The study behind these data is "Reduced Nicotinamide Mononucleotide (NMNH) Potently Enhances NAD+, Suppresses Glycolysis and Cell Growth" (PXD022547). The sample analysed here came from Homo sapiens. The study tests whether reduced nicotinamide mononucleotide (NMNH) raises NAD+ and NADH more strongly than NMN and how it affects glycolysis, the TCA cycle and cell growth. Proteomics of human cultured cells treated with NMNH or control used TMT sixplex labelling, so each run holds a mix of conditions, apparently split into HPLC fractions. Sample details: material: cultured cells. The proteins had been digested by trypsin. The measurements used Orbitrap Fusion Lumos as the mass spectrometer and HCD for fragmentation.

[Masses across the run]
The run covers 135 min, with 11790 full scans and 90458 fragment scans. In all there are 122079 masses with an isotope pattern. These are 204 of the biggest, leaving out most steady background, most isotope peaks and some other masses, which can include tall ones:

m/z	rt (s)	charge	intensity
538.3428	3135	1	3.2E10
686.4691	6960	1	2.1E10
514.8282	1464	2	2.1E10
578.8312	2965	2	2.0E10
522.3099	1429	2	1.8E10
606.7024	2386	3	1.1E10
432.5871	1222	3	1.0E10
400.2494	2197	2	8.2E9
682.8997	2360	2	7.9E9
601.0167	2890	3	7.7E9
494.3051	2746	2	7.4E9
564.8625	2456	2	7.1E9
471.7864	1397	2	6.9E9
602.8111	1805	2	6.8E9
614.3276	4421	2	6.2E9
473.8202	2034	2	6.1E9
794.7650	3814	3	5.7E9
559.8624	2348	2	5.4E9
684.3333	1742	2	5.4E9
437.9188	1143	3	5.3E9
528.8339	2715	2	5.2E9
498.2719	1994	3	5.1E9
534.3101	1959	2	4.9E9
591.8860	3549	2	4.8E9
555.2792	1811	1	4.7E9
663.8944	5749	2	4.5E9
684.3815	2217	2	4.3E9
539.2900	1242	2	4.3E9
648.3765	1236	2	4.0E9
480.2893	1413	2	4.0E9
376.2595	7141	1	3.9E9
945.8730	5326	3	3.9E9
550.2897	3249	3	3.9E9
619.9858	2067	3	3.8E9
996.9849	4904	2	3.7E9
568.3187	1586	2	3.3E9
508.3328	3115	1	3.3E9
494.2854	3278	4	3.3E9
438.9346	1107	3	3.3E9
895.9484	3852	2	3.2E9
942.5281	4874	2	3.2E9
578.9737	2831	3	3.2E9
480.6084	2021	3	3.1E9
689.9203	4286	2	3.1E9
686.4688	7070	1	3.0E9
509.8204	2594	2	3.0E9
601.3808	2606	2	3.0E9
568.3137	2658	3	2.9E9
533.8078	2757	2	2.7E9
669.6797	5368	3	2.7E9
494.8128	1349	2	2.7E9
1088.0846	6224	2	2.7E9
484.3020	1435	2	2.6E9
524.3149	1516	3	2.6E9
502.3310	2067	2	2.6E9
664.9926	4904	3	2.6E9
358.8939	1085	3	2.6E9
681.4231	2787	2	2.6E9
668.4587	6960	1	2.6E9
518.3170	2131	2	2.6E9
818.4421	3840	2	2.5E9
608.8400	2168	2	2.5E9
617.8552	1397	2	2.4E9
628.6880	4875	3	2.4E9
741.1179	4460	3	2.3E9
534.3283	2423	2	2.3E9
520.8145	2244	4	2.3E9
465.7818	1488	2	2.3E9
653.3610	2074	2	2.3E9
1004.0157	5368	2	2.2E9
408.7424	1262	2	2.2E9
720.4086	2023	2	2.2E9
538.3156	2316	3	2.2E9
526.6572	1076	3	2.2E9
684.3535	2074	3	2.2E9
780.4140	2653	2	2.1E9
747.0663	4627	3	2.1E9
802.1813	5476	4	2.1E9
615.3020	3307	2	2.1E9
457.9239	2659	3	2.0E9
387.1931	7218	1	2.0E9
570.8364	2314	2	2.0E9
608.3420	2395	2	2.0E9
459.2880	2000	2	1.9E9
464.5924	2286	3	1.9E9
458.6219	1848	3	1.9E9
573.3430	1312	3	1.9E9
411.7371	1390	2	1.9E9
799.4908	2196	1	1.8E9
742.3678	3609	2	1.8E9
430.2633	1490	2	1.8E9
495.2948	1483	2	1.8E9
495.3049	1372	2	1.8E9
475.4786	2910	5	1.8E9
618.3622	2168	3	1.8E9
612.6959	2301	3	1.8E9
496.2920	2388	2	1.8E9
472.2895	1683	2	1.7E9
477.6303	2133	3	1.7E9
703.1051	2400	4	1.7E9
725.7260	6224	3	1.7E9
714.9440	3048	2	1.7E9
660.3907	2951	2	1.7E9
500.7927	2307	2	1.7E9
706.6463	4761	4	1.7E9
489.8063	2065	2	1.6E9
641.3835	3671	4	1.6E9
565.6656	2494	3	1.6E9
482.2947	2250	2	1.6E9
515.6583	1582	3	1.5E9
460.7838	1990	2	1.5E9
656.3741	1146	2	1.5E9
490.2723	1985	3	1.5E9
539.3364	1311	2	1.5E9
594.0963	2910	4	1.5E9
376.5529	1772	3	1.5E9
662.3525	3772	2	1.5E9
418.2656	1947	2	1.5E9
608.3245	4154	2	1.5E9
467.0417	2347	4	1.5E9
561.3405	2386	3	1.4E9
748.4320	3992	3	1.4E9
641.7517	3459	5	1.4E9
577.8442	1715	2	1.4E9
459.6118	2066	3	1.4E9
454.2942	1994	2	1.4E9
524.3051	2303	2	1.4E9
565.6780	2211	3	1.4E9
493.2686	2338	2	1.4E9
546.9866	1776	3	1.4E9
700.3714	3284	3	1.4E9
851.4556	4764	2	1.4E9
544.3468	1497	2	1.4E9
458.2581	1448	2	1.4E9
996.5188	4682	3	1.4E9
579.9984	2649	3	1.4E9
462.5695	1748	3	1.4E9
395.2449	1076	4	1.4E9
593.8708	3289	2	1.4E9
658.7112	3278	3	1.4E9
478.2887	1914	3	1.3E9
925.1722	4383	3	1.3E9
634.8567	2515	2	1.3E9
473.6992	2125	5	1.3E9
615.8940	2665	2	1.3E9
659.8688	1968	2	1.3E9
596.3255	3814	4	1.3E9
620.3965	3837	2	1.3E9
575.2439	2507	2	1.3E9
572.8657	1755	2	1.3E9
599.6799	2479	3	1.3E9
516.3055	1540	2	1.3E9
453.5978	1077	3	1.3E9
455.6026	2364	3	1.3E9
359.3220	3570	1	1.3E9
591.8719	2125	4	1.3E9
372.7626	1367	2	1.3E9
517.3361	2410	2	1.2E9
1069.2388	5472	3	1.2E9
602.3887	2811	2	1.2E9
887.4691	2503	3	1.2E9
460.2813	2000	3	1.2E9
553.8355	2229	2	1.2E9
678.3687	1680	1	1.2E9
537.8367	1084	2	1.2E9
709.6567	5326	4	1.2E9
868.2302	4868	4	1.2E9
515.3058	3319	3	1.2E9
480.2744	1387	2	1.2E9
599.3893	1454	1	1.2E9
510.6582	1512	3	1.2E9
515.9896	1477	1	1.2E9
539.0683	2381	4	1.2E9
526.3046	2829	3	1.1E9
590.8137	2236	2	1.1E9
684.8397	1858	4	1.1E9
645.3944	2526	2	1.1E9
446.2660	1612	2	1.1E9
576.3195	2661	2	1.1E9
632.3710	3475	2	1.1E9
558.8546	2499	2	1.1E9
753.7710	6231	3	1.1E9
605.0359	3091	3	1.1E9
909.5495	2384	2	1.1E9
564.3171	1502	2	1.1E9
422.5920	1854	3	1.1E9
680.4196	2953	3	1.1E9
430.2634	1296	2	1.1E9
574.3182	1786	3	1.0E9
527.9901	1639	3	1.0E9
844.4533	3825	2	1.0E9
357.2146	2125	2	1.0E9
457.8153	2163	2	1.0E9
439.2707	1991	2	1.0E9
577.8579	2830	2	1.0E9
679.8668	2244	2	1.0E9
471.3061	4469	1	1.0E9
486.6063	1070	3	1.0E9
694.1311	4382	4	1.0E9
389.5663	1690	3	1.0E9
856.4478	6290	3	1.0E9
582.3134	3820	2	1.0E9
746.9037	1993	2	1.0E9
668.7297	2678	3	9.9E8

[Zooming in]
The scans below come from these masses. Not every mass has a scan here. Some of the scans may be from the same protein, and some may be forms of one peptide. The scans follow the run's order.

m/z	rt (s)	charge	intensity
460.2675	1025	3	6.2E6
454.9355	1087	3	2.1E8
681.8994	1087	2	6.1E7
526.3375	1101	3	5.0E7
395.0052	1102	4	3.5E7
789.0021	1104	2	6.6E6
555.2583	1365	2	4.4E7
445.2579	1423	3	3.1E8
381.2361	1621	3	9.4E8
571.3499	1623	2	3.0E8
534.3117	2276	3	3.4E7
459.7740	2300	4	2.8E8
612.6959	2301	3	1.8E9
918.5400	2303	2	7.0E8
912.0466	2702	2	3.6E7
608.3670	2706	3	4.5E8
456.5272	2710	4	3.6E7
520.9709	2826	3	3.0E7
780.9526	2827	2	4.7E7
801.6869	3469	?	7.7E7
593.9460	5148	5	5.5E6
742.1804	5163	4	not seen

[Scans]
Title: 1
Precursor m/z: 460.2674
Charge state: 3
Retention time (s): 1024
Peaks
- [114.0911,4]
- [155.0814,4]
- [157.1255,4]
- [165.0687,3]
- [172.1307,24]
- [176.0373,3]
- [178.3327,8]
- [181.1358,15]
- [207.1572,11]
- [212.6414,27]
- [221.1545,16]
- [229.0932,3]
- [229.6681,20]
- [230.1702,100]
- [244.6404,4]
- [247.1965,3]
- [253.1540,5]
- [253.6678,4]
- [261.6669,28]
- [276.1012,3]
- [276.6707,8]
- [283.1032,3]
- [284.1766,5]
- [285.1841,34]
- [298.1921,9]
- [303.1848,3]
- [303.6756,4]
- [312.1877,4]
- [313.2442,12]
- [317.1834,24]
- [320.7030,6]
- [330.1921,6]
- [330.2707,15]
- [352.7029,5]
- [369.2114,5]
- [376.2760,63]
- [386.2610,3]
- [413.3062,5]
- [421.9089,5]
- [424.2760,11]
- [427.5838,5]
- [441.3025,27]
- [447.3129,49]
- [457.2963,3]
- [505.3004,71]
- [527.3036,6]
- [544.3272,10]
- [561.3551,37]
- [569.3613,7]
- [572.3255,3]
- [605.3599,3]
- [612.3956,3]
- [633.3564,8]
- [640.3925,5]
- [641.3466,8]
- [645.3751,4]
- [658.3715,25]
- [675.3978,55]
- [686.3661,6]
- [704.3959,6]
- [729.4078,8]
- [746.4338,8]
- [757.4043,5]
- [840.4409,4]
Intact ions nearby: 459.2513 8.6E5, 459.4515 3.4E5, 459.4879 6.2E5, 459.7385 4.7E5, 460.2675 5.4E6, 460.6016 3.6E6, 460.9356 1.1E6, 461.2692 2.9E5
Ion assignments: 376.28: y1+ +K(tmt), 447.31: y2+ +A, 561.36: y3+ +N, 675.40: y4+ +N, 746.43: y5+ +A, 505.30: b2+ +K(tmt)M(ox), 253.15: b2++, 633.36: b3+ +Q, 317.18: b3++, 704.40: b4+ +A, 352.70: b4++, 544.33: y3-NH3+, 658.37: y4-NH3+, 729.41: y5-NH3+, 441.30: b2-CH4SO+, 244.64: b2-NH3++, 569.36: b3-CH4SO+, 330.27: a1+, 605.36: a3+, 229.09: int. NN, 276.10: int. M(ox)Q, 230.17: tag ion
Candidates: {"K(tmt)M(ox)QANNAK(tmt)": "low", "(tmt)-KM(ox)QANNAK(tmt)": "very low"}

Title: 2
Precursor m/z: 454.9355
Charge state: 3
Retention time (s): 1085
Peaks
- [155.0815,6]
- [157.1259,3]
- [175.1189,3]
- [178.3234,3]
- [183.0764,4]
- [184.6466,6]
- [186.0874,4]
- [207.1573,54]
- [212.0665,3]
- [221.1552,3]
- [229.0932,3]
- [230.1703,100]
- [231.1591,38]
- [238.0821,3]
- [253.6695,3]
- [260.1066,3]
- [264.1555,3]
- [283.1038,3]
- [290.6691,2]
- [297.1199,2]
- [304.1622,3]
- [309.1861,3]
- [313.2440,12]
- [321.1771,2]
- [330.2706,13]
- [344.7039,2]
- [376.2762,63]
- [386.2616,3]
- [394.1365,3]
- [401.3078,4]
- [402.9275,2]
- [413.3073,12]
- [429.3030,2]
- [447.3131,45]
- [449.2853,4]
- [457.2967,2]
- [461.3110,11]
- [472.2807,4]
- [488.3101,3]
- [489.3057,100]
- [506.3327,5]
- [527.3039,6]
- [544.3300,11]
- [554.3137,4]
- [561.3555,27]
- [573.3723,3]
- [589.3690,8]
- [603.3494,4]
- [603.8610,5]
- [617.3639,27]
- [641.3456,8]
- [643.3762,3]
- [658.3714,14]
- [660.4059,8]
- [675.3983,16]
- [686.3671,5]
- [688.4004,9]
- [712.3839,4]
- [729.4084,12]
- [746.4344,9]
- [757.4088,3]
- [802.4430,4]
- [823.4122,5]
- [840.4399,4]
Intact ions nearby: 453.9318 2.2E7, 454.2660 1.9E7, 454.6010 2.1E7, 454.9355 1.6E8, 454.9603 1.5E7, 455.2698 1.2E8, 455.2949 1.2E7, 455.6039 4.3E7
Ion assignments: 376.28: y1+ +K(tmt), 447.31: y2+ +A, 561.36: y3+ +N, 675.40: y4+ +N, 746.43: y5+ +A, 489.31: b2+ +K(tmt)M, 617.36: b3+ +Q, 309.19: b3++, 688.40: b4+ +A, 344.70: b4++, 802.44: b5+ +N, 429.30: y2-H2O+, 544.33: y3-NH3+, 658.37: y4-NH3+, 729.41: y5-NH3+, 472.28: b2-NH3+, 330.27: a1+, 461.31: a2+, 589.37: a3+, 660.41: a4+, 186.09: int. AN, 229.09: int. NN, 260.11: int. MQ, 230.17: tag ion
Candidates: {"K(tmt)MQANNAK(tmt)": "medium", "(tmt)-KMQANNAK(tmt)": "very low"}

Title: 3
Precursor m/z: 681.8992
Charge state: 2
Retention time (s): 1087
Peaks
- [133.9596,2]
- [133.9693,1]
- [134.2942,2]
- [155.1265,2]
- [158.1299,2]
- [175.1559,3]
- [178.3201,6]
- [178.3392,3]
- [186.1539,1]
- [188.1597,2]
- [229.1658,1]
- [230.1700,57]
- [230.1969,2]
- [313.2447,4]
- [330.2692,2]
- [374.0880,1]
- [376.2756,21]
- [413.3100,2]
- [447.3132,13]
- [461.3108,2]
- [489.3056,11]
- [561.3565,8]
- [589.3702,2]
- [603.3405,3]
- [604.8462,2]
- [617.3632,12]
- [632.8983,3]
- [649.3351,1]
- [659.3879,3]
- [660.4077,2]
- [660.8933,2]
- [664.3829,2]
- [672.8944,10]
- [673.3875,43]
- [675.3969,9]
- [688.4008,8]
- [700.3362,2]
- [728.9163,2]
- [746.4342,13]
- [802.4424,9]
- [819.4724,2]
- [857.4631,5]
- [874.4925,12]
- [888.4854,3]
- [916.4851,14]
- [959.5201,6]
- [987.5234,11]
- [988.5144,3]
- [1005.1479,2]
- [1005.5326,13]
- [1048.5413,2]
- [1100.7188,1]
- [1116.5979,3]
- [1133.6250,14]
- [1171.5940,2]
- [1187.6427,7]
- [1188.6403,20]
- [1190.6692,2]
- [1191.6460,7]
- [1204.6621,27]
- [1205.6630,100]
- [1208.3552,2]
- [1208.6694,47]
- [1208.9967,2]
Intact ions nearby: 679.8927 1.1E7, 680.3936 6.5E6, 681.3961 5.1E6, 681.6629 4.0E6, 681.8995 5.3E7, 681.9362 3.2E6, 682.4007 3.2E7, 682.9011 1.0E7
Ion assignments: 376.28: y1+ +K(tmt), 447.31: y2+ +A, 561.36: y3+ +N, 675.40: y4+ +N, 746.43: y5+ +A, 874.49: y6+ +Q, 1005.53: y7+ +M, 489.31: b2+ +K(tmt)M, 617.36: b3+ +Q, 688.40: b4+ +A, 802.44: b5+ +N, 916.49: b6+ +N, 987.52: b7+ +A, 857.46: y6-NH3+, 988.51: y7-NH3+, 330.27: a1+, 461.31: a2+, 589.37: a3+, 660.41: a4+, 888.49: a6+, 672.89: p-H2O++, 673.39: p-NH3++, 230.17: tag ion
Candidates: {"K(tmt)MQANNAK(tmt)": "fairly high", "(tmt)-KMQANNAK(tmt)": "very low"}

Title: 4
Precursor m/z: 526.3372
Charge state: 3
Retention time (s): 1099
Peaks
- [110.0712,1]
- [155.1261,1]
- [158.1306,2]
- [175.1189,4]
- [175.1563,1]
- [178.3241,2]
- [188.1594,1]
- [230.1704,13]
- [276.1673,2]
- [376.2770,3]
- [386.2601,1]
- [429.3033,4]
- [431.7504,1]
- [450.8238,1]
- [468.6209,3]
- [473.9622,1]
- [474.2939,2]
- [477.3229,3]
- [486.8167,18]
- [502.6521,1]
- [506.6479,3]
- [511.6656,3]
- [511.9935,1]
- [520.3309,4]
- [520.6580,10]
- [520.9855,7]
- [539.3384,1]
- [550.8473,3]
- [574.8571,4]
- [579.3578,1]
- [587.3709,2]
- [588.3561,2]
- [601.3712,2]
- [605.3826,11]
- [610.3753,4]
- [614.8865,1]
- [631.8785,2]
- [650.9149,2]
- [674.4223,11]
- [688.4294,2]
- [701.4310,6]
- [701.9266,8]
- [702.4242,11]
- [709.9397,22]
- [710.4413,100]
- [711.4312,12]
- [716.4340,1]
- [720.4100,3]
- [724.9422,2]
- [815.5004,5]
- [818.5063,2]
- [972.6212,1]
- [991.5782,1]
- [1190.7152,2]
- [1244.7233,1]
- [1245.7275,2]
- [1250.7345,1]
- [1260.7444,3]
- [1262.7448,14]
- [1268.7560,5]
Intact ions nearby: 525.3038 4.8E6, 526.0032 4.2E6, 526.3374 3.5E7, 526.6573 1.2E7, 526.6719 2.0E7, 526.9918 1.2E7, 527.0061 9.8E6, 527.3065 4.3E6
Ion assignments: 376.28: y1+ +K(tmt), 477.32: y2+ +T, 605.38: y3+ +Q, 720.41: y4+ +D, 539.34: y5++ +K(tmt), 574.86: y6++ +A, 429.30: b2+ +AK(tmt), 972.62: b5+ +AK(tmt)D, 486.82: b5++, 550.85: b6++ +Q, 601.37: b7++ +T, 587.37: y3-H2O+, 588.36: y3-NH3+, 520.33: p-H2O+++, 520.66: p-NH3+++, 230.17: tag ion
Candidates: {"AK(tmt)AK(tmt)DQTK(tmt)": "high"}

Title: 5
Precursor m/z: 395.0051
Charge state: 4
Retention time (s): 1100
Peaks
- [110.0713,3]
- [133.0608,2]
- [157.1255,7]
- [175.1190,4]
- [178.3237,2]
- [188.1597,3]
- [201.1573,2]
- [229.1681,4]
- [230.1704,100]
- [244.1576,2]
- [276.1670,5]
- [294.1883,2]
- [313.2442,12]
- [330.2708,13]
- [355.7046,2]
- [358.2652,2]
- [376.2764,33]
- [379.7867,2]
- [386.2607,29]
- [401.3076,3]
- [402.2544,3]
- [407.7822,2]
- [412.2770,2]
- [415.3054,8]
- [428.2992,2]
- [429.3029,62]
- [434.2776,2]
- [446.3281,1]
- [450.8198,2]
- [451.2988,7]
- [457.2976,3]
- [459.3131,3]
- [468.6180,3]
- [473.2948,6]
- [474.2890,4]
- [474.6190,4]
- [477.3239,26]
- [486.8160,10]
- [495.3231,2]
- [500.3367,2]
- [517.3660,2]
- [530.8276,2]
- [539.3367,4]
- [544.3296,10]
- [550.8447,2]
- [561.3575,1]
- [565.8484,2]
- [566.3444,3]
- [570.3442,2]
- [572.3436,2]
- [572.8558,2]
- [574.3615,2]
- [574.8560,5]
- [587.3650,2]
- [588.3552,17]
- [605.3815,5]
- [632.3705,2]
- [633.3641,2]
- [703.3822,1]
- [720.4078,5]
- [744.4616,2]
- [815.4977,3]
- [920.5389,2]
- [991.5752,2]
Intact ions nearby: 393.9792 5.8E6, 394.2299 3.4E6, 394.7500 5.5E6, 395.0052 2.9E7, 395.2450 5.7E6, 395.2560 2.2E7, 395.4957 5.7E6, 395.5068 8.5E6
The same neutral mass as scan 4, in a different charge state and at about the same time. Shared peaks include scan 4's b5++, b6++, y1+, y2+, y3+, y4+, y5++ and y6++.
Ion assignments: 376.28: y1+ +K(tmt), 477.32: y2+ +T, 605.38: y3+ +Q, 720.41: y4+ +D, 539.34: y5++ +K(tmt), 574.86: y6++ +A, 429.30: b2+ +AK(tmt), 500.34: b3+ +A, 486.82: b5++ +K(tmt)D, 550.84: b6++ +Q, 358.27: y1-H2O+, 459.31: y2-H2O+, 588.36: y3-NH3+, 294.19: y3-H2O++, 703.38: y4-NH3+, 530.83: y5-NH3++, 565.85: y6-H2O++, 566.34: y6-NH3++, 412.28: b2-NH3+, 401.31: a2+, 473.29: int. K(tmt)D, 544.33: int. AK(tmt)D, 230.17: tag ion
Candidates: {"AK(tmt)AK(tmt)DQTK(tmt)": "high"}

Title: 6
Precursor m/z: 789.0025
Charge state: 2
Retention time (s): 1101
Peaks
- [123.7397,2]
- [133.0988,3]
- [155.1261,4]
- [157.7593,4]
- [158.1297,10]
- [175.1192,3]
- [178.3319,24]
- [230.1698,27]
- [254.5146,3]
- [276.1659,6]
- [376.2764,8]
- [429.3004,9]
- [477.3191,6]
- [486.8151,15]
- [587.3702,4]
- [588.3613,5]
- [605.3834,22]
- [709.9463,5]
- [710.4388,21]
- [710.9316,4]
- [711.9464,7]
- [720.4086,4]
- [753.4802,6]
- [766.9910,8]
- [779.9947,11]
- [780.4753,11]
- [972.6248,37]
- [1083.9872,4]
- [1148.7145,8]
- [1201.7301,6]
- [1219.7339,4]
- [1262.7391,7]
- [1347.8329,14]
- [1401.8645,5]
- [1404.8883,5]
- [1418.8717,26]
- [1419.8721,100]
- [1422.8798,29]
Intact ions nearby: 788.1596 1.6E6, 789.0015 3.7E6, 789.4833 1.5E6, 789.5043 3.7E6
The same neutral mass as scan 4, in a different charge state and at about the same time. The peaks in common include that scan's b2+, b5+, b5++, y1+, y2+, y3+ and y4+.
Ion assignments: 376.28: y1+ +K(tmt), 477.32: y2+ +T, 605.38: y3+ +Q, 720.41: y4+ +D, 1148.71: y6+ +AK(tmt), 753.48: y7++ +K(tmt), 429.30: b2+ +AK(tmt), 972.62: b5+ +AK(tmt)D, 486.82: b5++, 1201.73: b7+ +QT, 587.37: y3-H2O+, 588.36: y3-NH3+, 779.99: p-H2O++, 230.17: tag ion
Candidates: {"AK(tmt)AK(tmt)DQTK(tmt)": "high"}

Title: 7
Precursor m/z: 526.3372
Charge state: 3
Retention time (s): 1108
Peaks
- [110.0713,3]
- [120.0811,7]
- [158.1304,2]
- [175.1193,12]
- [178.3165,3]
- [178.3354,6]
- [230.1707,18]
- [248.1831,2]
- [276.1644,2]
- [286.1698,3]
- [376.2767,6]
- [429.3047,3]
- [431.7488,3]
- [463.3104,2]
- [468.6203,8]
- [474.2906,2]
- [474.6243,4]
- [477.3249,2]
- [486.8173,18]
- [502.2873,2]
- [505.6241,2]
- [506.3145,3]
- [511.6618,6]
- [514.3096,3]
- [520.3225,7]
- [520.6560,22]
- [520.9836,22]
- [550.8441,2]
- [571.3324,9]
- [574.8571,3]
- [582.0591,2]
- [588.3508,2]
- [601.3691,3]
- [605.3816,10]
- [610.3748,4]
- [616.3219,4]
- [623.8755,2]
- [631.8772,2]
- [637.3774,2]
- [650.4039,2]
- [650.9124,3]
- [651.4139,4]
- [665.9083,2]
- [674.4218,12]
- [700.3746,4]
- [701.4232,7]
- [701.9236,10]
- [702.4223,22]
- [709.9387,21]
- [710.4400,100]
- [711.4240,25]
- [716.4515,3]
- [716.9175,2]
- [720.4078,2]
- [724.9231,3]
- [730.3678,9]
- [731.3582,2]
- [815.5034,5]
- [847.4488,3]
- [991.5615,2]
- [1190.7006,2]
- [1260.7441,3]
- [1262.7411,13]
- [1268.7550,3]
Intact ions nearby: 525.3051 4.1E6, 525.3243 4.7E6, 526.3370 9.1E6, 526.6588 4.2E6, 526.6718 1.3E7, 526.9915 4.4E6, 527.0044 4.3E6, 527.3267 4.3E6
The same precursor as scan 4 and at about the same time. Recurring here: that scan's b5++, b6++, b7++, y1+, y2+, y3+, y4+ and y6++.
Ion assignments: 376.28: y1+ +K(tmt), 477.32: y2+ +T, 605.38: y3+ +Q, 720.41: y4+ +D, 574.86: y6++ +AK(tmt), 429.30: b2+ +AK(tmt), 486.82: b5++ +AK(tmt)D, 550.84: b6++ +Q, 601.37: b7++ +T, 588.35: y3-NH3+, 520.66: p-NH3+++, 230.17: tag ion
Candidates: {"AK(tmt)AK(tmt)DQTK(tmt)": "medium"}

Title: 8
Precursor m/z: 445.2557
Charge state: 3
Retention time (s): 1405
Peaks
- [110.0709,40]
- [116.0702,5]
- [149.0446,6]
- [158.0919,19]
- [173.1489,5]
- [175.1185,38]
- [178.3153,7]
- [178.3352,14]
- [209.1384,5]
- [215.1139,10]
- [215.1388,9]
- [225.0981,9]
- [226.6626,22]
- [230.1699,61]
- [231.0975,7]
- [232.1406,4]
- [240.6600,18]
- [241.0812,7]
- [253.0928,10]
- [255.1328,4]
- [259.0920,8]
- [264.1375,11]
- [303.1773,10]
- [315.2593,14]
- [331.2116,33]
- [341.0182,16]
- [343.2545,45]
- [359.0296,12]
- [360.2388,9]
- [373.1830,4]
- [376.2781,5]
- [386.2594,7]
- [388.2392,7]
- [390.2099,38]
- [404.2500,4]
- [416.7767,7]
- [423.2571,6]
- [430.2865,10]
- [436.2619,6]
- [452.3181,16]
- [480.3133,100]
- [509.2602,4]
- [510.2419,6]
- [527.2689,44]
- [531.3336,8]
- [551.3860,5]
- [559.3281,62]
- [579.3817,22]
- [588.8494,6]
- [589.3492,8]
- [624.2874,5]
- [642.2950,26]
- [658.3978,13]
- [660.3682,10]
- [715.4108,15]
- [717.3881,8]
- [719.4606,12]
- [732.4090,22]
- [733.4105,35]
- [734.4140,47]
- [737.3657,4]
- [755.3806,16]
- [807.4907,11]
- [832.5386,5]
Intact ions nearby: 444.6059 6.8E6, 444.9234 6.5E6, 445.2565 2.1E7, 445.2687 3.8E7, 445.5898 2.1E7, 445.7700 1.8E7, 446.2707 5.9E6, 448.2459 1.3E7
Ion assignments: 175.12: y1+ +R, 303.18: y3+ +GA, 390.21: y4+ +S, 527.27: y5+ +H, 264.14: y5++, 642.30: y6+ +D, 755.38: y7+ +I, 343.25: b1+ +(tmt)-I, 480.31: b2+ +H, 240.66: b2++, 579.38: b3+ +V, 807.49: b5+ +ID, 404.25: b5++, 158.09: y1-NH3+, 373.18: y4-NH3+, 509.26: y5-H2O+, 510.24: y5-NH3+, 255.13: y5-H2O++, 624.29: y6-H2O+, 737.37: y7-H2O+, 315.26: a1+, 452.32: a2+, 551.39: a3+, 225.10: int. HS, 253.09: int. DH, 110.07: immonium H, 230.17: tag ion
Candidates: {"(tmt)-IHVIDHSGAR": "high"}

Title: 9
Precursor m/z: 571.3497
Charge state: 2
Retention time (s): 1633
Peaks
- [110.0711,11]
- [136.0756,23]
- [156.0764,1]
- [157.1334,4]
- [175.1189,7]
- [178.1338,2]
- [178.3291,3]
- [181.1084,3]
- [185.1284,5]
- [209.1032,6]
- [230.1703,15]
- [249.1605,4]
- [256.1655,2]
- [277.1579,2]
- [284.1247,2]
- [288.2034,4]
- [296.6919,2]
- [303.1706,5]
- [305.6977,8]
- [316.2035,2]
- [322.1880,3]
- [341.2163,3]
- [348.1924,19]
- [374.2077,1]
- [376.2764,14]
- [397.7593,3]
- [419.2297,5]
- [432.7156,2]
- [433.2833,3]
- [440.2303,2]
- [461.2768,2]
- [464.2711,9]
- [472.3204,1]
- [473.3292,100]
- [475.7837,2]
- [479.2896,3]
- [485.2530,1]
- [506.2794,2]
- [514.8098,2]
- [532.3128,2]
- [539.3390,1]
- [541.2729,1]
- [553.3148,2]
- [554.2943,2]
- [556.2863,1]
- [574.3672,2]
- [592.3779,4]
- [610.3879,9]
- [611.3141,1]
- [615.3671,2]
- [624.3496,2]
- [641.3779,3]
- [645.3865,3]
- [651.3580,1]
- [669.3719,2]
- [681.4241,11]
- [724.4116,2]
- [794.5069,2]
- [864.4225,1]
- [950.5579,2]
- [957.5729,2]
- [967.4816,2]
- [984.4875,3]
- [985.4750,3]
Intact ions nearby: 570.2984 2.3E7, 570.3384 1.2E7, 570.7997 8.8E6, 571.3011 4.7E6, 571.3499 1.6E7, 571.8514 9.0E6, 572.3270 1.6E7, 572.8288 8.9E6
Ion assignments: 376.28: y1+ +K(tmt), 473.33: y2+ +P, 610.39: y3+ +H, 681.42: y4+ +A, 341.22: y4++, 794.51: y5+ +I, 397.76: y5++, 957.57: y6+ +Y, 479.29: y6++, 514.81: y7++ +A, 185.13: b2+ +LA, 348.19: b3+ +Y, 461.28: b4+ +I, 532.31: b5+ +A, 669.37: b6+ +H, 592.38: y3-H2O+, 651.36: b6-H2O+, 157.13: a2+, 433.28: a4+, 641.38: a6+, 181.11: int. AH-CO, 209.10: int. AH, 322.19: int. IAH, 419.23: int. AYIA, 485.25: int. YIAH, 110.07: immonium H, 136.08: immonium Y, 230.17: tag ion
Candidates: {"LAYIAHPK(tmt)": "high"}

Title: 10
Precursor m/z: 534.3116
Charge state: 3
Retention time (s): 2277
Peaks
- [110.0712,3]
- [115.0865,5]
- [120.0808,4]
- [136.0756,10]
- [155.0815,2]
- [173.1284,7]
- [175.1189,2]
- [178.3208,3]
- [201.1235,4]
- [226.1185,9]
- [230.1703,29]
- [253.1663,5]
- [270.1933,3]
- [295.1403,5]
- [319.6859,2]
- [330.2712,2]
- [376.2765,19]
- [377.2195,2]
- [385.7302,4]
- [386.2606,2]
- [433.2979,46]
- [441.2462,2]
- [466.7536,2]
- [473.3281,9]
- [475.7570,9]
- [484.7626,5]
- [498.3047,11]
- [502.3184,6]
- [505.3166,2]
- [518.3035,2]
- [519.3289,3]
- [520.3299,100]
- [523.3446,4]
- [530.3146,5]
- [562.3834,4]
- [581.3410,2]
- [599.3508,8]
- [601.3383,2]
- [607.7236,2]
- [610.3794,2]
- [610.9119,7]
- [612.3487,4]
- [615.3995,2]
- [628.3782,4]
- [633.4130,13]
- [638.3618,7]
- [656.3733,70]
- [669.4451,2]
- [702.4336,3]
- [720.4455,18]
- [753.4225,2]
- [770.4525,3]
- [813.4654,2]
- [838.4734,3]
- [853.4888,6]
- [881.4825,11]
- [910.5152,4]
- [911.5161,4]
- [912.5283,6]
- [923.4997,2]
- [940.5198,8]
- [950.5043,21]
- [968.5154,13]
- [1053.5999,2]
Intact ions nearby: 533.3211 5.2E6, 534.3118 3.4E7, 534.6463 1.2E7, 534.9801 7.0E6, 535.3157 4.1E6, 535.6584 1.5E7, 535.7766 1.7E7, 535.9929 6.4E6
Ion assignments: 376.28: y1+ +K(tmt), 433.30: y2+ +G, 520.33: y3+ +S, 633.41: y4+ +L, 720.45: y5+ +S, 270.19: b2+ +LR, 498.30: b4+ +LD, 599.35: b5+ +T, 656.37: b6+ +G, 753.42: b7+ +P, 377.22: b7++, 881.48: b8+ +Q, 441.25: b8++, 968.52: b9+ +S, 484.76: b9++, 502.32: y3-H2O+, 615.40: y4-H2O+, 702.43: y5-H2O+, 253.17: b2-NH3+, 581.34: b5-H2O+, 638.36: b6-H2O+, 319.69: b6-H2O++, 950.50: b9-H2O+, 475.76: b9-H2O++, 628.38: a6+, 853.49: a8+, 940.52: a9+, 155.08: int. GP, 173.13: int. SL-CO, 201.12: int. SL, 226.12: int. PQ, 230.17: tag ion
Candidates: {"LRLDTGPQSLSGK(tmt)": "high"}

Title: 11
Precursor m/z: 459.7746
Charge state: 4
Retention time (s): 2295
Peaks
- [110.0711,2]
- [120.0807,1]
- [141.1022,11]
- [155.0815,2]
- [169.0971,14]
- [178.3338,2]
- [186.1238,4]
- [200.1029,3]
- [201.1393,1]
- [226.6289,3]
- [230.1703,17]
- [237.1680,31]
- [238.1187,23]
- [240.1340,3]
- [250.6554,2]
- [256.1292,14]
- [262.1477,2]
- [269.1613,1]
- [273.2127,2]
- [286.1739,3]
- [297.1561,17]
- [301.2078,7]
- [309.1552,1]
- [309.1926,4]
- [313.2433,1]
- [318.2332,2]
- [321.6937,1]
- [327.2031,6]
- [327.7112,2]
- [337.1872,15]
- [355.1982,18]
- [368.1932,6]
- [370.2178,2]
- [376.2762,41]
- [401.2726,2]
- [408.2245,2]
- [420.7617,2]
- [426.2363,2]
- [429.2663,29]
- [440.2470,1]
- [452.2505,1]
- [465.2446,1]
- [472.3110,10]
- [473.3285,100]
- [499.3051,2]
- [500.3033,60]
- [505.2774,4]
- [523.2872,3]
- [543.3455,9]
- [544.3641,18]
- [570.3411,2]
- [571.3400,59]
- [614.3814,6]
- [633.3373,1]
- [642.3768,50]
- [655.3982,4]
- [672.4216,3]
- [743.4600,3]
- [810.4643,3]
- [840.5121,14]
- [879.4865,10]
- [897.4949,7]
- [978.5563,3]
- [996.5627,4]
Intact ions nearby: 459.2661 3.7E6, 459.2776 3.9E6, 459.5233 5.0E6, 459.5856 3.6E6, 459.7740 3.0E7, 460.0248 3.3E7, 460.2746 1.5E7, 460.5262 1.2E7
Ion assignments: 376.28: y1+ +K(tmt), 473.33: y2+ +P, 237.17: y2++, 544.36: y3+ +A, 672.42: y4+ +Q, 743.46: y5+ +A, 840.51: y6+ +P, 420.76: y6++, 301.21: b1+ +(tmt)-A, 429.27: b2+ +Q, 500.30: b3+ +A, 571.34: b4+ +A, 642.38: b5+ +A, 810.46: b7+ +PA, 897.49: b8+ +S, 996.56: b9+ +V, 655.40: y4-NH3+, 879.49: b8-H2O+, 978.56: b9-H2O+, 273.21: a1+, 401.27: a2+, 472.31: a3+, 543.35: a4+, 614.38: a5+, 141.10: int. AP-CO, 169.10: int. AP, 200.10: int. QA, 238.12: int. PAS-H2O, 240.13: int. AAP, 256.13: int. PAS, 297.16: int. PAQ, 355.20: int. PASV, 368.19: int. PAQA, 452.25: int. PASVP, 465.24: int. PAQAP, 523.29: int. PASVPA, 230.17: tag ion
Candidates: {"(tmt)-AQAAAPASVPAQAPK(tmt)": "high"}

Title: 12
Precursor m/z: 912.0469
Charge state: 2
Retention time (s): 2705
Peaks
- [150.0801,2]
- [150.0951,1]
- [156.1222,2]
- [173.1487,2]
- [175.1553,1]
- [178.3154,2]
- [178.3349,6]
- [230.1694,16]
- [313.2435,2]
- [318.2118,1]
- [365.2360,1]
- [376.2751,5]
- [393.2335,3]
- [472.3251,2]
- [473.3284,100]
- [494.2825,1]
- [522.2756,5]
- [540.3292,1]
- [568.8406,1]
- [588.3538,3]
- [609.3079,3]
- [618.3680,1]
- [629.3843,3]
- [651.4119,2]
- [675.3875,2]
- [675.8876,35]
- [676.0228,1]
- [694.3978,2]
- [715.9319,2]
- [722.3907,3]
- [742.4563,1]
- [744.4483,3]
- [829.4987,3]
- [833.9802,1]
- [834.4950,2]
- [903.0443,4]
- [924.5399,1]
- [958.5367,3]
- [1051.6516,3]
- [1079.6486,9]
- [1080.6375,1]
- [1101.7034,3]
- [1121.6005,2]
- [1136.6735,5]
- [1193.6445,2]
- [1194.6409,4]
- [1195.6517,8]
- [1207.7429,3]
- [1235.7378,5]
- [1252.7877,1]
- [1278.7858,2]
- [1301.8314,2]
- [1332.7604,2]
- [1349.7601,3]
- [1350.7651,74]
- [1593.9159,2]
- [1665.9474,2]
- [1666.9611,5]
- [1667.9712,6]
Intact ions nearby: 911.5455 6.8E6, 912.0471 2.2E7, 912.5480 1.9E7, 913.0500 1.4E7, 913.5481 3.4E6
Ion assignments: 376.28: y1+ +K(tmt), 473.33: y2+ +P, 588.35: y3+ +D, 744.45: y5+ +GV, 1101.70: y6+ +K(tmt), 651.41: y8++ +SL, 715.93: y9++ +E, 393.23: b1+ +(tmt)-Y, 522.28: b2+ +E, 609.31: b3+ +S, 722.39: b4+ +L, 1079.65: b5+ +K(tmt), 540.33: b5++, 1136.67: b6+ +G, 568.84: b6++, 1235.74: b7+ +V, 618.37: b7++, 1350.77: b8+ +D, 675.89: b8++, 1332.76: b8-H2O+, 365.24: a1+, 494.28: a2+, 694.40: a4+, 1051.65: a5+, 1207.74: a7+, 903.04: p-H2O++, 629.38: int. K(tmt)GVD, 230.17: tag ion
Candidates: {"(tmt)-YESLK(tmt)GVDPK(tmt)": "high"}

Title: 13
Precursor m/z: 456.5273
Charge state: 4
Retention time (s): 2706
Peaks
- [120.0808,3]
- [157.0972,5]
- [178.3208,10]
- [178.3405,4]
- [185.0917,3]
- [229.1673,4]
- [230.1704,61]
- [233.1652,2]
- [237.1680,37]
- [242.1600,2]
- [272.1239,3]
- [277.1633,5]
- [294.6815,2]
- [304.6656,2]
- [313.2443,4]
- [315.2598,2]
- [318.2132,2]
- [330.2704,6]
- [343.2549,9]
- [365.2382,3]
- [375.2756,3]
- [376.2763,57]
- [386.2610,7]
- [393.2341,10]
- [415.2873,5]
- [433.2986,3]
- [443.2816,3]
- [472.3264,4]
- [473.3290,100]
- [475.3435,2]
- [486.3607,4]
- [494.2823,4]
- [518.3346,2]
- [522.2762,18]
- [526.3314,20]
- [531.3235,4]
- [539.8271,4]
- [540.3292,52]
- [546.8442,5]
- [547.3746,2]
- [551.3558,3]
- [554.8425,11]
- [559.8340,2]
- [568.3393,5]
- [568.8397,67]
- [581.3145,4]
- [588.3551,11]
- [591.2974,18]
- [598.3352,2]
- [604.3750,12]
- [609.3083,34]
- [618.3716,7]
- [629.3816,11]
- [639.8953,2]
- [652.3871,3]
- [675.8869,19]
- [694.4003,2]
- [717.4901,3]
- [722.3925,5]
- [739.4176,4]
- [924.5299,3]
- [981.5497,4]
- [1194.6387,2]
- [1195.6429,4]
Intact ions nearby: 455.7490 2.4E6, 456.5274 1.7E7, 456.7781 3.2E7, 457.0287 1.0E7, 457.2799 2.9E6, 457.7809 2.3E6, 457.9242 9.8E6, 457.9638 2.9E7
The same neutral mass as scan 12, at another charge and at about the same time. Shared peaks include scan 12's b4+, b5++, b6++, b7++, b8++, y1+, y2+ and y3+.
Ion assignments: 376.28: y1+ +K(tmt), 473.33: y2+ +P, 237.17: y2++, 588.36: y3+ +D, 294.68: y3++, 551.36: y6++ +K(tmt)GV, 393.23: b1+ +(tmt)-Y, 522.28: b2+ +E, 609.31: b3+ +S, 722.39: b4+ +L, 540.33: b5++ +K(tmt), 568.84: b6++ +G, 618.37: b7++ +V, 675.89: b8++ +D, 591.30: b3-H2O+, 531.32: b5-H2O++, 559.83: b6-H2O++, 365.24: a1+, 494.28: a2+, 581.31: a3+, 694.40: a4+, 157.10: int. GV, 272.12: int. GVD, 415.29: int. K(tmt)G, 629.38: int. K(tmt)GVD, 230.17: tag ion
Candidates: {"(tmt)-YESLK(tmt)GVDPK(tmt)": "high"}

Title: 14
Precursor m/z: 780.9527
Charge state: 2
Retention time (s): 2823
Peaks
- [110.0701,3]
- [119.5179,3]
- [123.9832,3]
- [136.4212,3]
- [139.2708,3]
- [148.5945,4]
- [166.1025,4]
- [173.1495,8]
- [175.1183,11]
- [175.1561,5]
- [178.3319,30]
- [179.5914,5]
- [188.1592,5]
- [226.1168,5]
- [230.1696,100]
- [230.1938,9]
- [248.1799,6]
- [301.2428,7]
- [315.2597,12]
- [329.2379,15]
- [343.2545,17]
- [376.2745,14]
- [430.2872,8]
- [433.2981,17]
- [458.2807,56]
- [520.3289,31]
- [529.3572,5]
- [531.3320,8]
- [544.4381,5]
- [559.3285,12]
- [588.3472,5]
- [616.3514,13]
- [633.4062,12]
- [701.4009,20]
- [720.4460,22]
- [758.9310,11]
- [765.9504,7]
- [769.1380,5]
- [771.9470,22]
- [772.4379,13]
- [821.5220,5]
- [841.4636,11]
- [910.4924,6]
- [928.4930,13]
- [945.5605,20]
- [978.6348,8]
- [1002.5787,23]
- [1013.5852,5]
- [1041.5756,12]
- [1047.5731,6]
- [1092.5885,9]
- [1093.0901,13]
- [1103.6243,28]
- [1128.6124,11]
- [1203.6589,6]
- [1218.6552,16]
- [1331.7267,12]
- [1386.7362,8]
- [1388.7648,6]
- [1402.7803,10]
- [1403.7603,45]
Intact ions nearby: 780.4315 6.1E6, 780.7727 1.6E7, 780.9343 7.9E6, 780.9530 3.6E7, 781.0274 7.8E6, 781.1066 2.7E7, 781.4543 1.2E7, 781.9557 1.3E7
Against scan 10, this peptide measures about 40.02 Da lighter. Recurring here: scan 10's y1+, y2+, y3+ and y5+. Shifted by that mass: scan 10's b4+ to 458.28 (b2+ here), b5+ to 559.33 (b3+ here), b6+ to 616.35 (b4+ here), b8+ to 841.46 (b6+ here), b9+ to 928.49 (b7+ here).
Ion assignments: 376.27: y1+ +K(tmt), 433.30: y2+ +G, 520.33: y3+ +S, 720.45: y5+ +SL, 945.56: y7+ +PQ, 1002.58: y8+ +G, 1103.62: y9+ +T, 1218.66: y10+ +D, 343.25: b1+ +(tmt)-L, 458.28: b2+ +D, 559.33: b3+ +T, 616.35: b4+ +G, 841.46: b6+ +PQ, 928.49: b7+ +S, 1041.58: b8+ +L, 1128.61: b9+ +S, 910.49: b7-H2O+, 315.26: a1+, 430.29: a2+, 531.33: a3+, 1013.59: a8+, 771.95: p-H2O++, 772.44: p-NH3++, 226.12: int. PQ, 230.17: tag ion
Candidates: {"(tmt)-LDTGPQSLSGK(tmt)": "high"}

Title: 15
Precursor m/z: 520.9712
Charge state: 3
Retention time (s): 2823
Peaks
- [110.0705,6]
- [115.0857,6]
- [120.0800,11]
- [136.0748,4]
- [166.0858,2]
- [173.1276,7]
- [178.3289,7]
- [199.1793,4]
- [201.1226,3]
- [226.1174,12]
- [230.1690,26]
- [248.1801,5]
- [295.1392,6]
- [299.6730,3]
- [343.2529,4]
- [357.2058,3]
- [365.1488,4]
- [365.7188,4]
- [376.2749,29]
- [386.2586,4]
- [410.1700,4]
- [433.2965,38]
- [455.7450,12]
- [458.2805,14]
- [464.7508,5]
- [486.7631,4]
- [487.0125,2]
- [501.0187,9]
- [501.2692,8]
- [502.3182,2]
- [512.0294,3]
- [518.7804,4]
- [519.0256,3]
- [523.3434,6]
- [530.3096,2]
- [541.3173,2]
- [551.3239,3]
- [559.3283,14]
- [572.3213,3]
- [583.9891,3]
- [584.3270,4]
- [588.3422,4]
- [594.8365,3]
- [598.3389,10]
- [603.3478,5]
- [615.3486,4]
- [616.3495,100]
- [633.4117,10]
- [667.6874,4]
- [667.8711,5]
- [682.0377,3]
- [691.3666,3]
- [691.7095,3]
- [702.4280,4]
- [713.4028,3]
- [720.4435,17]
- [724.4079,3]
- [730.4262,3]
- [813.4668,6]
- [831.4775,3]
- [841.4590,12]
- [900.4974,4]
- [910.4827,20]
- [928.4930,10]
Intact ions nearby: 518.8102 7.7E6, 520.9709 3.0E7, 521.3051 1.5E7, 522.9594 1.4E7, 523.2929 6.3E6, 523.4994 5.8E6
Same neutral mass as scan 14, in a different charge state and at about the same time. Recurring here: scan 14's b2+, b3+, b4+, b6+, b7+, y1+, y2+ and y5+.
Ion assignments: 376.27: y1+ +K(tmt), 433.30: y2+ +G, 633.41: y4+ +LS, 720.44: y5+ +S, 343.25: b1+ +(tmt)-L, 458.28: b2+ +D, 559.33: b3+ +T, 616.35: b4+ +G, 713.40: b5+ +P, 841.46: b6+ +Q, 928.49: b7+ +S, 502.32: y3-H2O+, 702.43: y5-H2O+, 831.48: y6-NH3+, 541.32: b3-H2O+, 598.34: b4-H2O+, 910.48: b7-H2O+, 813.47: a6+, 900.50: a7+, 173.13: int. SL-CO, 201.12: int. SL, 226.12: int. PQ, 230.17: tag ion
Candidates: {"(tmt)-LDTGPQSLSGK(tmt)": "high"}

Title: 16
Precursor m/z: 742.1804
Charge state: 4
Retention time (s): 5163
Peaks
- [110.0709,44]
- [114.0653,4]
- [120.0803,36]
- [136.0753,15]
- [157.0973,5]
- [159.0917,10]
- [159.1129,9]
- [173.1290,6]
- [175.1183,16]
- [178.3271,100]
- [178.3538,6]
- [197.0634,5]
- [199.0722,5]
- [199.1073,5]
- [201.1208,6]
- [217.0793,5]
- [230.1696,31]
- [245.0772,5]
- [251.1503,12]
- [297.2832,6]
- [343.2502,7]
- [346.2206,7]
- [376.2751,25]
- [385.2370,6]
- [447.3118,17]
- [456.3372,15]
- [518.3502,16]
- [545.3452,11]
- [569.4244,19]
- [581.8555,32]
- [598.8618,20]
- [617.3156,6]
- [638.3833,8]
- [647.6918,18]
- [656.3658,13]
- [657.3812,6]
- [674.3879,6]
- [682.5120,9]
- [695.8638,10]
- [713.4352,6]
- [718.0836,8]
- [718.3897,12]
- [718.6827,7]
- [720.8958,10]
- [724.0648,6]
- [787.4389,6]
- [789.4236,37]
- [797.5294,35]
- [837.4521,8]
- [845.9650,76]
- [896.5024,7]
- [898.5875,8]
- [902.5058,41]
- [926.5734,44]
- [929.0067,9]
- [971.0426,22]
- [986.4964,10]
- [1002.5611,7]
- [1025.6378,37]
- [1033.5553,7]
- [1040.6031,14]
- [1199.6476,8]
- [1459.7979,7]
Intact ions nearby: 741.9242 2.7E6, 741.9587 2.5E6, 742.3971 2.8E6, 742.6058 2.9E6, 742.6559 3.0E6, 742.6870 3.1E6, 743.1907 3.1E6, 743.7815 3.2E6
Ion assignments: 175.12: y1+ +R, 545.35: y5+, 674.39: y6+ +E, 1040.60: y10+, 598.86: y11++ +R, 656.37: y12++ +D, 720.90: y13++ +E, 789.42: y14++ +H, 845.97: y15++ +L, 902.51: y16++ +L, 971.04: y17++ +H, 647.69: y17+++, 837.45: y22+++, 343.25: b1+ +(tmt)-L, 456.34: b2+ +L, 569.42: b3+ +I, 682.51: b4+ +L, 797.53: b5+ +D, 926.57: b6+ +E, 1025.64: b7+ +V, 581.86: b8++ +H, 385.24: y7-H2O++, 173.13: int. SI-CO, 199.07: int. ES-H2O, 201.12: int. SI, 217.08: int. ES, 245.08: int. DE, 251.15: int. HL, 110.07: immonium H, 230.17: tag ion
Candidates: {"(tmt)-LLILDEVHLLHEDRGPVLESIVAR": "high"}

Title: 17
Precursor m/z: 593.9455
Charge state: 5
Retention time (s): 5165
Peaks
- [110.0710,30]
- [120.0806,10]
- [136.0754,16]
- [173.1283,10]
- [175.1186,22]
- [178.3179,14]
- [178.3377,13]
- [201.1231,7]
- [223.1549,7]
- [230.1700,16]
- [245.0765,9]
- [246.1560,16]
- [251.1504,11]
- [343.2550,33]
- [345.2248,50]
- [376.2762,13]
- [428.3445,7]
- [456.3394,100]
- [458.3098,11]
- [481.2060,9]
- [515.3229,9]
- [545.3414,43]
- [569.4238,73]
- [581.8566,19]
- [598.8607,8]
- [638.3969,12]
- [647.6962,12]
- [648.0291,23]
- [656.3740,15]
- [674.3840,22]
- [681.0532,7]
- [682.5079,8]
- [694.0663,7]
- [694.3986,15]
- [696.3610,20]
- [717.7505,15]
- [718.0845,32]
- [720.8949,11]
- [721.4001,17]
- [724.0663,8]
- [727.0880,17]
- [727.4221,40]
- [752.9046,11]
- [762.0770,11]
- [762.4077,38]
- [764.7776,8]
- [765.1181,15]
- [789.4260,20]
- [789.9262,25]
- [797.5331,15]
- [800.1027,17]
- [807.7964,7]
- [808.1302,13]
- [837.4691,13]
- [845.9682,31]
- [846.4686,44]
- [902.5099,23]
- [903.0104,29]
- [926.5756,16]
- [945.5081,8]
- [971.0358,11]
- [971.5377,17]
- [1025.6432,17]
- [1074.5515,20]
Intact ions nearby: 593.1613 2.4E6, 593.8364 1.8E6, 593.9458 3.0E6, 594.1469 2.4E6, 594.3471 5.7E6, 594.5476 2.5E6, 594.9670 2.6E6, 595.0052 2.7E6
The same neutral mass as scan 16, in a different charge state and at about the same time. Recurring here: scan 16's y12++, y13++, y14++, y15++, y16++, y17++, y17+++ and y22+++.
Ion assignments: 175.12: y1+ +R, 246.16: y2+ +A, 345.22: y3+ +V, 458.31: y4+ +I, 545.34: y5+ +S, 674.38: y6+ +E, 598.86: y11++, 656.37: y12++ +D, 720.89: y13++ +E, 789.43: y14++ +H, 845.97: y15++ +L, 902.51: y16++ +L, 971.04: y17++ +H, 647.70: y17+++, 762.08: y20+++ +DEV, 837.47: y22+++ +IL, 343.26: b1+ +(tmt)-L, 456.34: b2+ +L, 569.42: b3+ +I, 682.51: b4+ +L, 797.53: b5+ +D, 926.58: b6+ +E, 1025.64: b7+ +V, 581.86: b8++ +H, 638.40: b9++ +L, 694.07: b16+++, 727.09: b17+++ +V, 764.78: b18+++ +L, 807.80: b19+++ +E, 428.34: a2+, 173.13: int. SI-CO, 201.12: int. SI, 223.15: int. HL-CO, 245.08: int. DE, 251.15: int. HL, 481.21: int. DEVH, 110.07: immonium H, 230.17: tag ion, 648.03: y17+++ M+1, 694.40: b16+++ M+1, 721.40: y13++ M+1, 727.42: b17+++ M+1, 765.12: b18+++ M+1, 789.93: y14++ M+1, 808.13: b19+++ M+1, 846.47: y15++ M+1, 903.01: y16++ M+1, 971.54: y17++ M+1
Candidates: {"(tmt)-LLILDEVHLLHEDRGPVLESIVAR": "high"}

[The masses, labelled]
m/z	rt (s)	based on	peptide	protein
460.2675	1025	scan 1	K(tmt)M(ox)QANNAK(tmt) (site uncertain)	RPL29
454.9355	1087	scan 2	K(tmt)MQANNAK(tmt) (site uncertain)	RPL29
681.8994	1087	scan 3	K(tmt)MQANNAK(tmt) (site uncertain)	RPL29
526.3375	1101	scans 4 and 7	AK(tmt)AK(tmt)DQTK(tmt)	RPL29
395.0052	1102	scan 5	AK(tmt)AK(tmt)DQTK(tmt)	RPL29
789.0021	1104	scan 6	AK(tmt)AK(tmt)DQTK(tmt)	RPL29
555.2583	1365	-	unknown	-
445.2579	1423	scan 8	(tmt)-IHVIDHSGAR	TBCB
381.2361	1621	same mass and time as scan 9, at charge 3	LAYIAHPK(tmt)	RPL29
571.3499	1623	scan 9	LAYIAHPK(tmt)	RPL29
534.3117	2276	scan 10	LRLDTGPQSLSGK(tmt)	GTF2F1
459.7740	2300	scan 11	(tmt)-AQAAAPASVPAQAPK(tmt)	RPL29
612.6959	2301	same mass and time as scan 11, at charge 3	(tmt)-AQAAAPASVPAQAPK(tmt)	RPL29
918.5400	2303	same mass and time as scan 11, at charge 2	(tmt)-AQAAAPASVPAQAPK(tmt)	RPL29
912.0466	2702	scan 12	(tmt)-YESLK(tmt)GVDPK(tmt)	RPL29
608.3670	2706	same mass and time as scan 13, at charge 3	(tmt)-YESLK(tmt)GVDPK(tmt)	RPL29
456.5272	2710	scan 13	(tmt)-YESLK(tmt)GVDPK(tmt)	RPL29
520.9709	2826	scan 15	(tmt)-LDTGPQSLSGK(tmt)	GTF2F1
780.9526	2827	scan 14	(tmt)-LDTGPQSLSGK(tmt)	GTF2F1
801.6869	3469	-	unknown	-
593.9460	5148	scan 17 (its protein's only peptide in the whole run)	(tmt)-LLILDEVHLLHEDRGPVLESIVAR	ASCC3 (rests on one peptide)
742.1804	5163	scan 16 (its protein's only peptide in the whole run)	(tmt)-LLILDEVHLLHEDRGPVLESIVAR	ASCC3 (rests on one peptide)

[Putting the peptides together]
- Scans 1, 2, 3, 4, 5, 6, 9, 11, 12 and 13: 5 peptides of Large ribosomal subunit protein eL29 (RPL29, P47914). These scans cover residues 29-38, 56-63, 96-103 and 127-149 of its 159 residues. Scan 7 may belong here too.
- Scans 10, 14 and 15: 2 peptides of General transcription factor IIF subunit 1 (GTF2F1, P35269). These scans cover residues 423-435 of its 517 residues.